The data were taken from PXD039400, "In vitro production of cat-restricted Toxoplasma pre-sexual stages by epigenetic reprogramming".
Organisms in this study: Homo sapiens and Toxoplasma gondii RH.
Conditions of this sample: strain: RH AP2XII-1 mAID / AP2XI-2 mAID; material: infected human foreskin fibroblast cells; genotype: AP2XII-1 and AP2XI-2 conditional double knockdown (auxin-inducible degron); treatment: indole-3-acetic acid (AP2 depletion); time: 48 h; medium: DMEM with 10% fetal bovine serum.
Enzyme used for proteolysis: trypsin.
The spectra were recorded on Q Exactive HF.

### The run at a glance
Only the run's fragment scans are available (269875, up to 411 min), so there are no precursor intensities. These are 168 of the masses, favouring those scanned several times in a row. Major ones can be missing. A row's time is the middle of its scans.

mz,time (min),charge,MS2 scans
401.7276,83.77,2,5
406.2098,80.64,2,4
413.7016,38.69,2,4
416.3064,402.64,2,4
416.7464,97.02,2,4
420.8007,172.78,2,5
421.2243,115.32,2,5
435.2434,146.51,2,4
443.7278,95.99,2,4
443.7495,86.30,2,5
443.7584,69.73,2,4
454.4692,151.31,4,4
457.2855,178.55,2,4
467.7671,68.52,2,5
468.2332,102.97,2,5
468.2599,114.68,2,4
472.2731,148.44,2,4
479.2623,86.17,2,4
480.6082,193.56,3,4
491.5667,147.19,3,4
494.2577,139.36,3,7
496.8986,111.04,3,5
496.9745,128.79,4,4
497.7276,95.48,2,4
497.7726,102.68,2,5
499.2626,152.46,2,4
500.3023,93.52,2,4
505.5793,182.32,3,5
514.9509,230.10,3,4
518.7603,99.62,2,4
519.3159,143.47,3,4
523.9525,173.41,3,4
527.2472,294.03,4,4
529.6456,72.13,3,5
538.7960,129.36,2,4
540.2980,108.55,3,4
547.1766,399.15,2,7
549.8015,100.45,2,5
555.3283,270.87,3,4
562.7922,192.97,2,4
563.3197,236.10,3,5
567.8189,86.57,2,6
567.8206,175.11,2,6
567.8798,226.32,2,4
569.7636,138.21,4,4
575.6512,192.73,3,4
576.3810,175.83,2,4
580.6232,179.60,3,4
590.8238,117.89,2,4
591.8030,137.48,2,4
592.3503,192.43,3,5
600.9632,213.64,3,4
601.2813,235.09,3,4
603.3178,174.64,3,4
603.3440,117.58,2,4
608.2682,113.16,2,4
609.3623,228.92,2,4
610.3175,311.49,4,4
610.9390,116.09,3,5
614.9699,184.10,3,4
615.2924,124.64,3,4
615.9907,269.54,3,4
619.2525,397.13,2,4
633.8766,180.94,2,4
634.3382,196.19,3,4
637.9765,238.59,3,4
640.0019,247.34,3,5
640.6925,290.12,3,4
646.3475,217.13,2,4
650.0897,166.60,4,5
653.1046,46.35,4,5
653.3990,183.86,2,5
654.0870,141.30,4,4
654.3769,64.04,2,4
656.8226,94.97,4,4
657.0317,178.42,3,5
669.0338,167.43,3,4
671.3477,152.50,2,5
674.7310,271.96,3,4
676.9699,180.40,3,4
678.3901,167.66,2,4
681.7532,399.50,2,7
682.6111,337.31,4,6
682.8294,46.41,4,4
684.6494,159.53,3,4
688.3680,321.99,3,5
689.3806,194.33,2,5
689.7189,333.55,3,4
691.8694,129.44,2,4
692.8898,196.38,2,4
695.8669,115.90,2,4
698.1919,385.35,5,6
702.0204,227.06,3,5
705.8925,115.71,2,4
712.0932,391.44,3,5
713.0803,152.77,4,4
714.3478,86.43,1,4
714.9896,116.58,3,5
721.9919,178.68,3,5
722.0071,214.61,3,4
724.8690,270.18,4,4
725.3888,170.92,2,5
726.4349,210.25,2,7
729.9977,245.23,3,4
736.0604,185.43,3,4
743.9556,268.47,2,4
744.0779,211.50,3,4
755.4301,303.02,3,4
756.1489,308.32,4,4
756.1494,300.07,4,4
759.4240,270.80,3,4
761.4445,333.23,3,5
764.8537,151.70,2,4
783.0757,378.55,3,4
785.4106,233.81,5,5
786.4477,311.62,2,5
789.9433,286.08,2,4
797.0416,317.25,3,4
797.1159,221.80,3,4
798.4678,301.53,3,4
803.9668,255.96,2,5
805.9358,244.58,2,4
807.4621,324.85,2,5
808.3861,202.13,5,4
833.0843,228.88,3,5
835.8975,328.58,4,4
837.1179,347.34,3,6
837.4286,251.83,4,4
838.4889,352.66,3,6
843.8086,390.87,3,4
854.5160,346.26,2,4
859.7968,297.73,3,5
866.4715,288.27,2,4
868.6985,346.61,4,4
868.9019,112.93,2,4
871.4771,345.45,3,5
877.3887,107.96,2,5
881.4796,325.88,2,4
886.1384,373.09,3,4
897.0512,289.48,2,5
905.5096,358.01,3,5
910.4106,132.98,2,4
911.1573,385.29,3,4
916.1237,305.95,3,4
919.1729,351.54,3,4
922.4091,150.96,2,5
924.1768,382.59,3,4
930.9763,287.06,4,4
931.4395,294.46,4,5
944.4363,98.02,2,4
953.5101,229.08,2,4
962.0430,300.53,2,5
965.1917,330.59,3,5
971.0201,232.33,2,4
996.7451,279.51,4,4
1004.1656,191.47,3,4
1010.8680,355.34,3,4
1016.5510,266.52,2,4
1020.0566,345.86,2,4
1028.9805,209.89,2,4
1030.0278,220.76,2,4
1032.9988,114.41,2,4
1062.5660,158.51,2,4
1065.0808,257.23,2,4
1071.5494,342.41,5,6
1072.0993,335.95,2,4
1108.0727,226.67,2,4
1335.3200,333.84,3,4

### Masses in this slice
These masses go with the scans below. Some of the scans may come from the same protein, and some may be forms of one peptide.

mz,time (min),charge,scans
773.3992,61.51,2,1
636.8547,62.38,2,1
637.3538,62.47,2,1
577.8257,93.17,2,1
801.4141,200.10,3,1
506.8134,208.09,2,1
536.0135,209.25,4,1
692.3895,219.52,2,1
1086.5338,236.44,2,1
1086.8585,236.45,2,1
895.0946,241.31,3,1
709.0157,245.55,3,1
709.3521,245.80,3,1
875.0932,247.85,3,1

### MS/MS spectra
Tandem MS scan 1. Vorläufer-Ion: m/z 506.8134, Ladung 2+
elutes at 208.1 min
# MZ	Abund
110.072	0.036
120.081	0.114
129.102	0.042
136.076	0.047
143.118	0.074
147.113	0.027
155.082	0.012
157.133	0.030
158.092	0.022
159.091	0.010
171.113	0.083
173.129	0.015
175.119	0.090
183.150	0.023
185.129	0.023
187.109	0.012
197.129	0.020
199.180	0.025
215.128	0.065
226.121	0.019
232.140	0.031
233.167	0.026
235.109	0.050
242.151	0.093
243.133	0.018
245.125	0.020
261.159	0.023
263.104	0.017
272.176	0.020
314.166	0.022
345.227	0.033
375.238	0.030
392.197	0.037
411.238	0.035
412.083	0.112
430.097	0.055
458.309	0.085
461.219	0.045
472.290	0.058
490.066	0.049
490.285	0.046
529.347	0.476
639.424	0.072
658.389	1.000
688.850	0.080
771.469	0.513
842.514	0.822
Labelled peaks:
- 143.118: a2
- 157.133: internal LA-CO
- 158.092: y1-NH3
- 171.113: b2
- 175.119: y1
- 185.129: internal LA
- 232.140: y2
- 242.151: b3
- 243.133: internal LE
- 345.227: y3
- 458.309: y4
- 529.347: y5
- 658.389: y6
- 771.469: y7
- 842.514: y8
Top candidate: GLALEALLGR [firm]
Source protein: Histone lysine methyltransferase, SET, putative (BN1205_082100, B9QF10, Toxoplasma gondii)

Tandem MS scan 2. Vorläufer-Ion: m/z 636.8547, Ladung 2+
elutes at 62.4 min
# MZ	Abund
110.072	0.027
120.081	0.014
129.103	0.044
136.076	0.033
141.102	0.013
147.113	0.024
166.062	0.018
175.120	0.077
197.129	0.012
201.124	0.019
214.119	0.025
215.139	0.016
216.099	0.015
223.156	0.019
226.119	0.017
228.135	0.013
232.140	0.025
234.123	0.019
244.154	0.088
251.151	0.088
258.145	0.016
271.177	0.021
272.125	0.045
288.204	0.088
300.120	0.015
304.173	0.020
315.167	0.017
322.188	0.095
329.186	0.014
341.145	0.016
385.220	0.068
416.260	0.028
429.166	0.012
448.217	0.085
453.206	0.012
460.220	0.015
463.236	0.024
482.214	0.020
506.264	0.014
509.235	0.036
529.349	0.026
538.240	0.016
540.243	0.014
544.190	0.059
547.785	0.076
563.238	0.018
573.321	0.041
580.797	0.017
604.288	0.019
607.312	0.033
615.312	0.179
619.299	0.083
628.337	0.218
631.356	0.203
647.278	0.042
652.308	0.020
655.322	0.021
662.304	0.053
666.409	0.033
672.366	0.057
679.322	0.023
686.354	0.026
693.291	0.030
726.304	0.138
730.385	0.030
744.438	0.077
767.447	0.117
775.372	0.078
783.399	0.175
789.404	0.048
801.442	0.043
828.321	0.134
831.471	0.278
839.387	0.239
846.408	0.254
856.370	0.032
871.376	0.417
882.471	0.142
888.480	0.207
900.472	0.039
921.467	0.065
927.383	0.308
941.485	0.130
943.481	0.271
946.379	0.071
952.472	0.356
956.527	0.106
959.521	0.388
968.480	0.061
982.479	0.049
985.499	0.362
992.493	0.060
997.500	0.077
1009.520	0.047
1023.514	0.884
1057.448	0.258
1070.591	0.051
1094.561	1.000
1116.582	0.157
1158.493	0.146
Labelled peaks:
- 175.120: y1
- 271.177: y2-NH3
- 288.204: y2
- 385.220: b3
- 628.337: p-NH3²⁺
- 672.366: b6
- 801.442: y7
- 888.480: y8
- 985.499: b9
- 1116.582: y10
Top candidate: RLDSLSPSELR [good]
Source protein: Phosphoglycerate kinase (TGVEG_222020, V4ZCI3, Toxoplasma gondii)
Likely interfering peptide: DGVVSETQPDDTHIQLR (3+), giving b3 272.125, y3 416.260, y4 529.349, y5 666.409, y9 1094.561

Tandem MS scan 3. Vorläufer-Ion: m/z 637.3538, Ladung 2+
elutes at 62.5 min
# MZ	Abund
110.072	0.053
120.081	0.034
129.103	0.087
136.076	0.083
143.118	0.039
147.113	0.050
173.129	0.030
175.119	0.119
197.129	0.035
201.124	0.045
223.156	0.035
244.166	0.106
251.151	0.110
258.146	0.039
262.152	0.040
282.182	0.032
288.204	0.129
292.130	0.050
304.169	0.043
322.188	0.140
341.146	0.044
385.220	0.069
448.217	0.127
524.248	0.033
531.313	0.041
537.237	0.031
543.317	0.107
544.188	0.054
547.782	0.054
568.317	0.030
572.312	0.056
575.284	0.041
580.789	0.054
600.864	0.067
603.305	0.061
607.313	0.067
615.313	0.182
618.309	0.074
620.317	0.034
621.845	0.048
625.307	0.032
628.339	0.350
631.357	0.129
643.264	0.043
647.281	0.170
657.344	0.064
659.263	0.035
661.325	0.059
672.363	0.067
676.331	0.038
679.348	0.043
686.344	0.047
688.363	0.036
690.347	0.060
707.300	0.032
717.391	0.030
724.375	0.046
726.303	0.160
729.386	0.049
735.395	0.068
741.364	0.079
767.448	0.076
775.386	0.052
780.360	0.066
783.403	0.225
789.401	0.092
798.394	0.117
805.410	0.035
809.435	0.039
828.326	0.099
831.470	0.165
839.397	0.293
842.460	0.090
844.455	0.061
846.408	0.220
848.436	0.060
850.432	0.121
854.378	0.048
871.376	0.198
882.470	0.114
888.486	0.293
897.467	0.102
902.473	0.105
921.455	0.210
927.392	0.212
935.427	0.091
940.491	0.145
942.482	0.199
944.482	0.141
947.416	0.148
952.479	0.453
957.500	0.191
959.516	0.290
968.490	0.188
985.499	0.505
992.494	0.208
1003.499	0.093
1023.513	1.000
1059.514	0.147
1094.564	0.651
Labelled peaks:
- 175.119: y1
- 288.204: y2
- 385.220: b3
- 568.317: b5-NH3
- 628.339: p-NH3²⁺
- 672.363: b6
- 688.363: y6
- 888.486: y8
- 957.500: a9
- 985.499: b9
- 1003.499: y9
Top candidate: RLDSLSPSELR with an M+1 precursor [tentative]
Source protein: Phosphoglycerate kinase (TGVEG_222020, V4ZCI3, Toxoplasma gondii), if the peptide is right

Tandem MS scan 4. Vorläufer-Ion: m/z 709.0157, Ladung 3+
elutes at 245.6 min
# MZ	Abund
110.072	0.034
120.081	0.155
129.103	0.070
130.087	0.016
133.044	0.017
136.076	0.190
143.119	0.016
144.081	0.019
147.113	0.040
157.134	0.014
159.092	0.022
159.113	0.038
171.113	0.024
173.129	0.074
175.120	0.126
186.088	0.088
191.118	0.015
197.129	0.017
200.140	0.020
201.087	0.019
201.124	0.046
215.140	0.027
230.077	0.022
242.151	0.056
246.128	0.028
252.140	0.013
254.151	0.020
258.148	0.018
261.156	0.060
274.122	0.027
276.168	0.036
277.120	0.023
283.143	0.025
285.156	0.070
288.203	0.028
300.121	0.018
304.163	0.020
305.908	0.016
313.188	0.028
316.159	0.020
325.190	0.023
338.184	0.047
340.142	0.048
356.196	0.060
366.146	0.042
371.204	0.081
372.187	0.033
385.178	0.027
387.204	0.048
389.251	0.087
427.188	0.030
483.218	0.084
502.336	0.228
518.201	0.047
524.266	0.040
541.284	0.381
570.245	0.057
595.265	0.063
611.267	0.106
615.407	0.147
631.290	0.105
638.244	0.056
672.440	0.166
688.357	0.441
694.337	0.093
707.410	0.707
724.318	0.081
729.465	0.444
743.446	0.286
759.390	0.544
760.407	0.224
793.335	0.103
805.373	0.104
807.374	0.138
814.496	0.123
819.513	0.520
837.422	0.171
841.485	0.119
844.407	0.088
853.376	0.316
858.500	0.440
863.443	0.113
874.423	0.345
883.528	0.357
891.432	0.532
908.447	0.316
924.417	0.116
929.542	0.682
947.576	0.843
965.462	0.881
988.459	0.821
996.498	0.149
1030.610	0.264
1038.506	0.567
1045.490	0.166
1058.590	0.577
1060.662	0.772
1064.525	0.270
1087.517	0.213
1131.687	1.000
Labelled peaks:
- 110.072: immonium H
- 120.081: immonium F
- 175.120: y1
- 276.168: b2
- 372.187: b7-NH3²⁺
- 524.266: y5-NH3
- 541.284: y5
- 688.357: y6
- 759.390: y7
- 760.407: b7
- 863.443: a8
- 874.423: y8
- 891.432: b8
- 988.459: y9
- 1038.506: b9
- 1087.517: y10
Top candidate: KFANLADMFVNDAFGTAHR [firm]
Source protein: Phosphoglycerate kinase (TGVEG_222020, V4ZCI3, Toxoplasma gondii)

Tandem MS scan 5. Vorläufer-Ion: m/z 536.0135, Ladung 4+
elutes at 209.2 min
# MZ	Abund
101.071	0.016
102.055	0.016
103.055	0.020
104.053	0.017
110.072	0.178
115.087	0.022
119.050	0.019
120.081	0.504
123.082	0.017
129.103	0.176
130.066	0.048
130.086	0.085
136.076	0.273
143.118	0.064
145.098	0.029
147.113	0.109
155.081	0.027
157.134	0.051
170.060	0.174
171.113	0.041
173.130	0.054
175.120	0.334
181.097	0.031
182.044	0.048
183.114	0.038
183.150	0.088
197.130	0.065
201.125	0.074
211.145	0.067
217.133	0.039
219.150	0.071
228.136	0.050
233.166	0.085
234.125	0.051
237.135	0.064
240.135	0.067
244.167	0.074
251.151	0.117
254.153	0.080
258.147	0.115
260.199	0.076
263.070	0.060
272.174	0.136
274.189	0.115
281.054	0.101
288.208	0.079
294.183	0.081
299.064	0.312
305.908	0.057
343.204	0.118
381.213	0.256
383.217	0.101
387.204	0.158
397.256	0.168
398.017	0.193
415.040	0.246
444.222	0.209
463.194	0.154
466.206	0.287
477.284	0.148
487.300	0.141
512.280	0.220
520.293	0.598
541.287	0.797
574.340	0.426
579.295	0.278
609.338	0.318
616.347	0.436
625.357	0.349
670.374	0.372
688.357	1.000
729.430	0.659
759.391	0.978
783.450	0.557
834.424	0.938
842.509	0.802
Compared with scan 4, this peptide measures about 16.00 Da heavier. Shared peaks include scan 4's y1, y5, y6 and y7.
Labelled peaks:
- 104.053: immonium M
- 110.072: immonium H
- 120.081: immonium F
- 175.120: y1
- 234.125: y4-NH3²⁺
- 383.217: y3
- 444.222: b4-NH3
- 541.287: y5
- 574.340: b5
- 688.357: y6
- 759.391: y7
Top candidate: KFANLADM(ox)FVNDAFGTAHR [good]
Source protein: Phosphoglycerate kinase (TGVEG_222020, V4ZCI3, Toxoplasma gondii)
Likely interfering peptide: LLLLEALQR (2+), giving y4 487.300, y5 616.347, y6 729.430, y7 842.509

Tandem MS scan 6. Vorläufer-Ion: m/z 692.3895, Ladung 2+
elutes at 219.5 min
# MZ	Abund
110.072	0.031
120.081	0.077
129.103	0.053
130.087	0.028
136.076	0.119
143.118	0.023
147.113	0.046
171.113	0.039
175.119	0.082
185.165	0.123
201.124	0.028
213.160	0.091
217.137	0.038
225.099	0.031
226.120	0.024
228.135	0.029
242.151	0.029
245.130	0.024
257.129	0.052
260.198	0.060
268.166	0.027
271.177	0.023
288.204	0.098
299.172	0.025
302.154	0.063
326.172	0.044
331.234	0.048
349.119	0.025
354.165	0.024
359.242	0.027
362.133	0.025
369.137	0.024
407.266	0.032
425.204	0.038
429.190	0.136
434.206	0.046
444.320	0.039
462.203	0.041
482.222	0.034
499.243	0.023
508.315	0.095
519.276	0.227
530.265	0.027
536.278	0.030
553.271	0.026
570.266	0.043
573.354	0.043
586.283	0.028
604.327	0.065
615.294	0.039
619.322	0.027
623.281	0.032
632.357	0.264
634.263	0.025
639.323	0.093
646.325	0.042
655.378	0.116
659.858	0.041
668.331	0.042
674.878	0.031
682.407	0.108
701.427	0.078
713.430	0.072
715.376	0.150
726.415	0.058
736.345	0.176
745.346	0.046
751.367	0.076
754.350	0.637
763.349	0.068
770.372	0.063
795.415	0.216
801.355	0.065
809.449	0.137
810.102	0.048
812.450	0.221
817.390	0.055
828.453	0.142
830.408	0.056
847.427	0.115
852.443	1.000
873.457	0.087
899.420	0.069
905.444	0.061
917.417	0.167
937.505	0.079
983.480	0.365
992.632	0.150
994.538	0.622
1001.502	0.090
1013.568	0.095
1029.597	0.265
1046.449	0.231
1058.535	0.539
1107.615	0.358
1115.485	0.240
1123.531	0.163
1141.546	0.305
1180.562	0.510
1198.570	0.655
Labelled peaks:
- 120.081: immonium F
- 129.103: y1-H2O
- 130.087: y1-NH3
- 147.113: y1
- 185.165: a2
- 213.160: b2
- 260.198: y2
- 407.266: y3
- 508.315: y4
- 655.378: y5
- 726.415: y6
- 873.457: y7
- 994.538: y10-CH4SO
- 1058.535: y10
- 1107.615: y11-CH4SO
Top candidate: LVIGGAM(ox)AFTFLK [good]
Source protein: Phosphoglycerate kinase (TGVEG_222020, V4ZCI3, Toxoplasma gondii)
Likely interfering peptide: VAMIGSGM(ox)IGGTMGYLC(cam)ALR (3+), giving b2 171.113, y1 175.119, y2 288.204, b3 302.154, y3 359.242, y4 519.276, y5 632.357, b8 763.349, y6 795.415, y7 852.443, y8 983.480, y10 1141.546, y11 1198.570

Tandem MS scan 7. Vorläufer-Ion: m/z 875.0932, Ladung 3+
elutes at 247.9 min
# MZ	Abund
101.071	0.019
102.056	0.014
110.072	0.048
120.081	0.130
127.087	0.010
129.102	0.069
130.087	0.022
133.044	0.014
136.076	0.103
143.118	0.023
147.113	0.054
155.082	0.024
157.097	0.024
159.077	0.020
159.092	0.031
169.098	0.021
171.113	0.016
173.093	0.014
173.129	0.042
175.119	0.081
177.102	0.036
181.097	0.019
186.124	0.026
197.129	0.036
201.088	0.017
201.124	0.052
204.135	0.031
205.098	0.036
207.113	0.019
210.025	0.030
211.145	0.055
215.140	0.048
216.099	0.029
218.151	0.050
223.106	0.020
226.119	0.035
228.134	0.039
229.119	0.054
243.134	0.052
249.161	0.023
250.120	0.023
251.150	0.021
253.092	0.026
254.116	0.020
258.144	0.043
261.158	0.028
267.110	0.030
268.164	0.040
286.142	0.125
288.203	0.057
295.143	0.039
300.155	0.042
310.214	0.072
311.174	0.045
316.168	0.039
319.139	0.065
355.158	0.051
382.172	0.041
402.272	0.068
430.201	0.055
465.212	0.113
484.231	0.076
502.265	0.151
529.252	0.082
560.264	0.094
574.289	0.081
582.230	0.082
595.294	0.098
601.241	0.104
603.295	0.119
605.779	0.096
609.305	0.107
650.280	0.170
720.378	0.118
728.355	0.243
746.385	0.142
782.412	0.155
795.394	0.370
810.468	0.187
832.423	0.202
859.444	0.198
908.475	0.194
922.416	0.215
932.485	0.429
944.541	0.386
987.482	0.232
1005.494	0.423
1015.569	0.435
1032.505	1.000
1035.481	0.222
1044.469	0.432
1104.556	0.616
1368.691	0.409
Labelled peaks:
- 101.071: immonium Q
- 102.056: immonium E
- 120.081: immonium F
- 129.102: y1-H2O
- 130.087: y1-NH3
- 147.113: y1
- 177.102: a2
- 201.124: y2-NH3
- 205.098: b2
- 218.151: y2
- 319.139: b3
- 402.272: y4
- 746.385: b8
- 944.541: y9
- 987.482: y18-NH3²⁺
Top candidate: GFNVGASIVEDDQM(ox)EAATQLEALAK [fair]
Source protein: Phosphoglycerate kinase (TGVEG_222020, V4ZCI3, Toxoplasma gondii), if the peptide is right

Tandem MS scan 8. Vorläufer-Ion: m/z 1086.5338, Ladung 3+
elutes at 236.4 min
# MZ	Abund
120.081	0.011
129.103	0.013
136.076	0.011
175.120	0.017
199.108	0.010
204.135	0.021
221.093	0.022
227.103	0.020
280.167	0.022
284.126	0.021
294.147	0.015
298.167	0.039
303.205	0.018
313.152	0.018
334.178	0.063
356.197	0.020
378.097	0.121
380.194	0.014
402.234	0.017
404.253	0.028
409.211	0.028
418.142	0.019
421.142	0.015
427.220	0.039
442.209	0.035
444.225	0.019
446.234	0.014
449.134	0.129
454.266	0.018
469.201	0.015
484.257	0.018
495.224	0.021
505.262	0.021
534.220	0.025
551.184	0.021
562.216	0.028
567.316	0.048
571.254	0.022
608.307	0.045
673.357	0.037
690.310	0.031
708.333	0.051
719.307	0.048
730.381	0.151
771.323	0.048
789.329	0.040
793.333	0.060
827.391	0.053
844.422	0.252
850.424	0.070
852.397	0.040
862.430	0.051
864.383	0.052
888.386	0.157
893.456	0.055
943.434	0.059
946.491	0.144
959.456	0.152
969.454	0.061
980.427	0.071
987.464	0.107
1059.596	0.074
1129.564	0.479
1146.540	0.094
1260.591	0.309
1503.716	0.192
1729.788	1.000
Labelled peaks:
- 175.120: y1
- 199.108: internal PE-CO
- 227.103: internal PE
- 284.126: internal PEG
- 418.142: b4
- 427.220: internal PVTE
- 673.357: y6
- 730.381: y7
- 771.323: b8-H2O
- 789.329: b8
- 827.391: y8-NH3
- 844.422: y8
- 888.386: b9
- 959.456: y9
- 969.454: b10-H2O
- 987.464: b10
- 1129.564: y11
- 1260.591: y12
- 1503.716: y14
- 1729.788: y16
Top candidate: C(cam)AADAQTAVVPVTEIPEGWMGLDNGPQTTAR with an M+2 precursor [good]
Source protein: Phosphoglycerate kinase (TGVEG_222020, V4ZCI3, Toxoplasma gondii)

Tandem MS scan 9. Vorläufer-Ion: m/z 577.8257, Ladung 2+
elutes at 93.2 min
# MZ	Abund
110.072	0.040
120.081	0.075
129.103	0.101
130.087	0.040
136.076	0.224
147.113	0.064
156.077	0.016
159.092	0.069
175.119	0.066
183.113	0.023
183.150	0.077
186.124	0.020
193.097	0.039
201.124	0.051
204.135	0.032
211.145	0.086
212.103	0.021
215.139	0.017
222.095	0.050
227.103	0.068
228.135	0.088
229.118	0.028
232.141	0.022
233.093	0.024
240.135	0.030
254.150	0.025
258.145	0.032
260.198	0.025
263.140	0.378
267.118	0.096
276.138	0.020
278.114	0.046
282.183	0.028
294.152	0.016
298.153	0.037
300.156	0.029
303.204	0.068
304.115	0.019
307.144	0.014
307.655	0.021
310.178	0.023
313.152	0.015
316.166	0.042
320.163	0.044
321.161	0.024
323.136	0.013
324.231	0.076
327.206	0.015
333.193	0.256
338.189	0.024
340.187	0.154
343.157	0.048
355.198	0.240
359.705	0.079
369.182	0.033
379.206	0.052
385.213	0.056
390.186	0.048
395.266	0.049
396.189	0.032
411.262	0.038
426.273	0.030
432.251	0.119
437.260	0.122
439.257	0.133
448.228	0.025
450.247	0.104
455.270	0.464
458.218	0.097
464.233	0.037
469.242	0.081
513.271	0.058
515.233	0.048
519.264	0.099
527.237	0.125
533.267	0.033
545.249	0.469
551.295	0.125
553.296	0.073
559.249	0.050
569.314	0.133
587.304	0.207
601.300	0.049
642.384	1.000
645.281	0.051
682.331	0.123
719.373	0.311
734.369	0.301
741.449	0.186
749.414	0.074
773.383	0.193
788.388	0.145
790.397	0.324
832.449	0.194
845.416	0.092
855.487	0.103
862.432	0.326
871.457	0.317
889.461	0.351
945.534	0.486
Labelled peaks:
- 129.103: y1-H2O
- 130.087: y1-NH3
- 147.113: y1
- 186.124: y2-H2O
- 204.135: y2
- 300.156: b3
- 303.204: y3
- 396.189: b4-H2O
- 432.251: y4
- 513.271: b5
- 569.314: p-NH3²⁺
- 642.384: y6
- 741.449: y7
Top candidate: ADLNVPLEVGK [firm]
Source protein: Phosphoglycerate kinase (TGVEG_222020, V4ZCI3, Toxoplasma gondii)

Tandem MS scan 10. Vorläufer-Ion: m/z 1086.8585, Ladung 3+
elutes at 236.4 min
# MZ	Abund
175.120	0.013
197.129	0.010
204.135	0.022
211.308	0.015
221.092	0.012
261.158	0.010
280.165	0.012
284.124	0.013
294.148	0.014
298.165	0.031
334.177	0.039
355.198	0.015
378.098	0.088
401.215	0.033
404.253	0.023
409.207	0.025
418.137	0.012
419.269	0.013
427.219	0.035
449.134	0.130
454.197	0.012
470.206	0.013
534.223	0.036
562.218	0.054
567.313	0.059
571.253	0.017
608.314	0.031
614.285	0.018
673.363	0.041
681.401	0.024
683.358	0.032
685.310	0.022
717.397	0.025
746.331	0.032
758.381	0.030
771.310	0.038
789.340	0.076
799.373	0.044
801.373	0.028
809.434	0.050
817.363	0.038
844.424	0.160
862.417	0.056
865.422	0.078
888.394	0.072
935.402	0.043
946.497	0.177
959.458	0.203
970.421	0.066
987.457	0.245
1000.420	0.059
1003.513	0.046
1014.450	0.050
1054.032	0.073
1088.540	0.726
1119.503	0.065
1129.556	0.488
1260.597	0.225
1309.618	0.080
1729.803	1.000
Labelled peaks:
- 175.120: y1
- 197.129: internal VP
- 284.124: internal PEG
- 418.137: b4
- 427.219: internal PVTE
- 470.206: internal PEGW
- 673.363: y6
- 771.310: b8-H2O
- 844.424: y8
- 888.394: b9
- 959.458: y9
- 970.421: b10-NH3
- 987.457: b10
- 1129.556: y11
- 1260.597: y12
- 1729.803: y16
Top candidate: C(cam)AADAQTAVVPVTEIPEGWMGLDNGPQTTAR with an M+3 precursor [good]
Source protein: Phosphoglycerate kinase (TGVEG_222020, V4ZCI3, Toxoplasma gondii)

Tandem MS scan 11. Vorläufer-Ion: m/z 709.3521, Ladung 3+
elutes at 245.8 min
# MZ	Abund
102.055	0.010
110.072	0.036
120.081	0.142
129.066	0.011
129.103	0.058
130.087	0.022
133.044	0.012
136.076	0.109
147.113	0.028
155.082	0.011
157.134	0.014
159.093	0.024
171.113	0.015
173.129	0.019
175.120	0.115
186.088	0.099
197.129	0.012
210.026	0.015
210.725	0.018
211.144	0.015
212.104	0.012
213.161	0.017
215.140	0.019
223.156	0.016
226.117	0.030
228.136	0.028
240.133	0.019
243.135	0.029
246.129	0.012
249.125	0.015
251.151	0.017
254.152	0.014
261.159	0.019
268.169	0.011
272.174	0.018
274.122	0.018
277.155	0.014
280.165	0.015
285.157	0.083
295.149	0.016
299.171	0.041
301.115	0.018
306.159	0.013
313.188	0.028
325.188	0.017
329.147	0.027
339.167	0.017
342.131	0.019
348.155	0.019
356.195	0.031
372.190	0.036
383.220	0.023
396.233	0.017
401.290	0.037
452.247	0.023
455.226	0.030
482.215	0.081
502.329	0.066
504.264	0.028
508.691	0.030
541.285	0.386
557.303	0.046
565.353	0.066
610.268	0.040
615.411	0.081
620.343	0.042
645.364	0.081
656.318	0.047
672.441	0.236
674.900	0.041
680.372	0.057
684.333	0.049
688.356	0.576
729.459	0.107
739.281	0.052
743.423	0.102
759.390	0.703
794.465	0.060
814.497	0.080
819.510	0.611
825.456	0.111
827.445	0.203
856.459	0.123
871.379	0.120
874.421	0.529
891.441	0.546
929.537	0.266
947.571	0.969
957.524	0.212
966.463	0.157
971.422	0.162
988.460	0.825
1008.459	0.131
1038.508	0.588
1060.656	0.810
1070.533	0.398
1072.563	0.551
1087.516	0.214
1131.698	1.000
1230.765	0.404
Labelled peaks:
- 110.072: immonium H
- 120.081: immonium F
- 175.120: y1
- 295.149: y2-NH3
- 299.171: internal ANL
- 301.115: internal NDA
- 329.147: internal VND
- 372.190: b7-NH3²⁺
- 383.220: y3
- 541.285: y5
- 557.303: b5-NH3
- 645.364: b6
- 688.356: y6
- 759.390: y7
- 874.421: y8
- 891.441: b8
- 971.422: y9-NH3
- 988.460: y9
- 1038.508: b9
- 1087.516: y10
Top candidate: KFANLADMFVNDAFGTAHR with an M+1 precursor [firm]
Source protein: Phosphoglycerate kinase (TGVEG_222020, V4ZCI3, Toxoplasma gondii)

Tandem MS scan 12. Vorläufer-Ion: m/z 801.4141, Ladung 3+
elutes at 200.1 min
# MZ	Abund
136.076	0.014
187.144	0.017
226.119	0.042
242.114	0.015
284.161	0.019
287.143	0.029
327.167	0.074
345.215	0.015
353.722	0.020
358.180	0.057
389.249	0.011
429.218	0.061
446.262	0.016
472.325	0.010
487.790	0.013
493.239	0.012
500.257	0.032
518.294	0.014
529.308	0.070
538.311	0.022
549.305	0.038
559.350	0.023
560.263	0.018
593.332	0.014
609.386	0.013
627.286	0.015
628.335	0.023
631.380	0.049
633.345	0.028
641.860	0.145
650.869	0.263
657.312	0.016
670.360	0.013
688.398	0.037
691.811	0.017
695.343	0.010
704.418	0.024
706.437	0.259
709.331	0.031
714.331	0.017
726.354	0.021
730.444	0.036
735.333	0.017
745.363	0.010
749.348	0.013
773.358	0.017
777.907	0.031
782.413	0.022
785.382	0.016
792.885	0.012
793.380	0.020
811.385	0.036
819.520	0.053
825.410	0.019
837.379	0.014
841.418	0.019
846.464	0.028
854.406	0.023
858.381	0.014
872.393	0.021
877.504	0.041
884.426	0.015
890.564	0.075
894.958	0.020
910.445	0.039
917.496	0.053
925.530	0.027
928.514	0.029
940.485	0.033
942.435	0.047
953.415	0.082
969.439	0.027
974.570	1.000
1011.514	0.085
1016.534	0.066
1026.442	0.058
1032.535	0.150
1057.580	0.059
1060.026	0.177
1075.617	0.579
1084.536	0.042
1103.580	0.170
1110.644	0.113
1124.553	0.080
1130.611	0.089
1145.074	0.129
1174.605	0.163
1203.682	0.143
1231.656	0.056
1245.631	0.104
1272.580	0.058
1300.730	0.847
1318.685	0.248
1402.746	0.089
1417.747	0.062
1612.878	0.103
Labelled peaks:
- 446.262: y4
- 493.239: b9²⁺
- 559.350: y5
- 688.398: y6
- 749.348: b16-NH3²⁺
- 777.907: y16²⁺
- 894.958: y18²⁺
- 1060.026: y21²⁺
- 1084.536: b10
- 1130.611: y12
- 1145.074: y23²⁺
- 1231.656: y13
- 1318.685: y14
- 1417.747: y15
Top candidate: LGLSNEFSHVSTGGGASLELLEGK [good]
Source protein: Phosphoglycerate kinase (TGVEG_222020, V4ZCI3, Toxoplasma gondii)
Likely interfering peptide: STLPQTPFVIETLR (2+), giving y3 389.249, y4 518.294, b6 628.335, y5 631.380, y6 730.444, y8 974.570, y9 1075.617, y10 1203.682, y11 1300.730

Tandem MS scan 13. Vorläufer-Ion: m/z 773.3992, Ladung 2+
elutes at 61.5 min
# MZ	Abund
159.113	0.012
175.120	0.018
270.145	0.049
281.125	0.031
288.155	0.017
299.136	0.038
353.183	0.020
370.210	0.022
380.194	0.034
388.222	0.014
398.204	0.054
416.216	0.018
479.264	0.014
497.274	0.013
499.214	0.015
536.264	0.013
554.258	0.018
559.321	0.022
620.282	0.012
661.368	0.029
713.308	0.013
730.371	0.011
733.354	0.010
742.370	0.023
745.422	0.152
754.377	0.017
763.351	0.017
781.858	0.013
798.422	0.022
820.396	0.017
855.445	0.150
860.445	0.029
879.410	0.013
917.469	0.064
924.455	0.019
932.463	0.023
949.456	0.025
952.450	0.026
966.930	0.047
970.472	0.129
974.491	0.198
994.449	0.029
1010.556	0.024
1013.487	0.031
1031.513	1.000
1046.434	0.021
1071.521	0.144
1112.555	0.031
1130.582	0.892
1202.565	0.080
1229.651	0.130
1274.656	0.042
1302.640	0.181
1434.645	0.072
Labelled peaks:
- 175.120: y1
- 299.136: b4-H2O
- 388.222: a5
- 398.204: b5-H2O
- 416.216: b5
- 497.274: b6-H2O
- 559.321: y5
- 745.422: y7
- 860.445: y8
- 917.469: y9
- 974.491: y10
- 1031.513: y11
- 1130.582: y12
- 1229.651: y13
Top candidate: GGTTVVGGGDSVAAIER [firm]
Source protein: Phosphoglycerate kinase (TGVEG_222020, V4ZCI3, Toxoplasma gondii)

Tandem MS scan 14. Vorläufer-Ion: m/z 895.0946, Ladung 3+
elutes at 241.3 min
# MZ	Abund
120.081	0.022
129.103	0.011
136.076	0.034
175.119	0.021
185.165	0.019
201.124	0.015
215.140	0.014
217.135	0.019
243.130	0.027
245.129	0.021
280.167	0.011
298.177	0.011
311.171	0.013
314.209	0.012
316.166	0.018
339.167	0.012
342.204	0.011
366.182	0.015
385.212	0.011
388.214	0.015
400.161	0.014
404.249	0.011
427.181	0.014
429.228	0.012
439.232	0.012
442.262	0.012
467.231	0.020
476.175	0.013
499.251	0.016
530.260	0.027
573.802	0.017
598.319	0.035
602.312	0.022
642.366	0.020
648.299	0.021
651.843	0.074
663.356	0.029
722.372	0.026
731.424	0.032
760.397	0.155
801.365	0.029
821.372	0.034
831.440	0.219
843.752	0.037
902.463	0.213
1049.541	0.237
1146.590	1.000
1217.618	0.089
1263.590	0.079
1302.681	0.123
Labelled peaks:
- 120.081: immonium F
- 136.076: immonium Y
- 175.119: y1
- 201.124: b2
- 217.135: internal PF-CO
- 245.129: internal PF
- 314.209: b3
- 316.166: internal APF
- 573.802: y11²⁺
- 760.397: y7
- 831.440: y8
- 902.463: y9
- 1049.541: y10
- 1146.590: y11
- 1217.618: y12
Top candidate: TVLWNGPMGMSEYAPFAAGTQEVAR [good]
Source protein: Phosphoglycerate kinase (TGVEG_222020, V4ZCI3, Toxoplasma gondii)

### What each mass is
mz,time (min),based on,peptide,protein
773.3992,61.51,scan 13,GGTTVVGGGDSVAAIER,Phosphoglycerate kinase (V4ZCI3)
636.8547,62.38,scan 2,RLDSLSPSELR,Phosphoglycerate kinase (V4ZCI3)
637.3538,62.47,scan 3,RLDSLSPSELR with an M+1 precursor (uncertain),"Phosphoglycerate kinase (V4ZCI3), if the peptide is right"
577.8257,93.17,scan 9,ADLNVPLEVGK,Phosphoglycerate kinase (V4ZCI3)
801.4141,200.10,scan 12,LGLSNEFSHVSTGGGASLELLEGK,Phosphoglycerate kinase (V4ZCI3)
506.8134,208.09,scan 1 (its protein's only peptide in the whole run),GLALEALLGR,"Histone lysine methyltransferase, SET, putative (B9QF10) (rests on one peptide)"
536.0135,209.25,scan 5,KFANLADM(ox)FVNDAFGTAHR,Phosphoglycerate kinase (V4ZCI3)
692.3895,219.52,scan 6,LVIGGAM(ox)AFTFLK,Phosphoglycerate kinase (V4ZCI3)
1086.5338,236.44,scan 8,C(cam)AADAQTAVVPVTEIPEGWMGLDNGPQTTAR with an M+2 precursor,Phosphoglycerate kinase (V4ZCI3)
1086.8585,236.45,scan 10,C(cam)AADAQTAVVPVTEIPEGWMGLDNGPQTTAR with an M+3 precursor,Phosphoglycerate kinase (V4ZCI3)
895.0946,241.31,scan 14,TVLWNGPMGMSEYAPFAAGTQEVAR,Phosphoglycerate kinase (V4ZCI3)
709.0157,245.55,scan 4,KFANLADMFVNDAFGTAHR,Phosphoglycerate kinase (V4ZCI3)
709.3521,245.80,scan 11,KFANLADMFVNDAFGTAHR with an M+1 precursor,Phosphoglycerate kinase (V4ZCI3)
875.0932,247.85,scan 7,GFNVGASIVEDDQM(ox)EAATQLEALAK (uncertain),"Phosphoglycerate kinase (V4ZCI3), if the peptide is right"

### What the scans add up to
- Scans 2, 4, 5, 6, 8, 9, 10, 11, 12, 13 and 14: 8 peptides of Phosphoglycerate kinase (TGVEG_222020, V4ZCI3, Toxoplasma gondii). These scans cover residues 182-192, 200-210, 325-343, 408-420, 465-495, 505-529 and 538-578 of its 593 residues. Scans 3 and 7 may belong here too.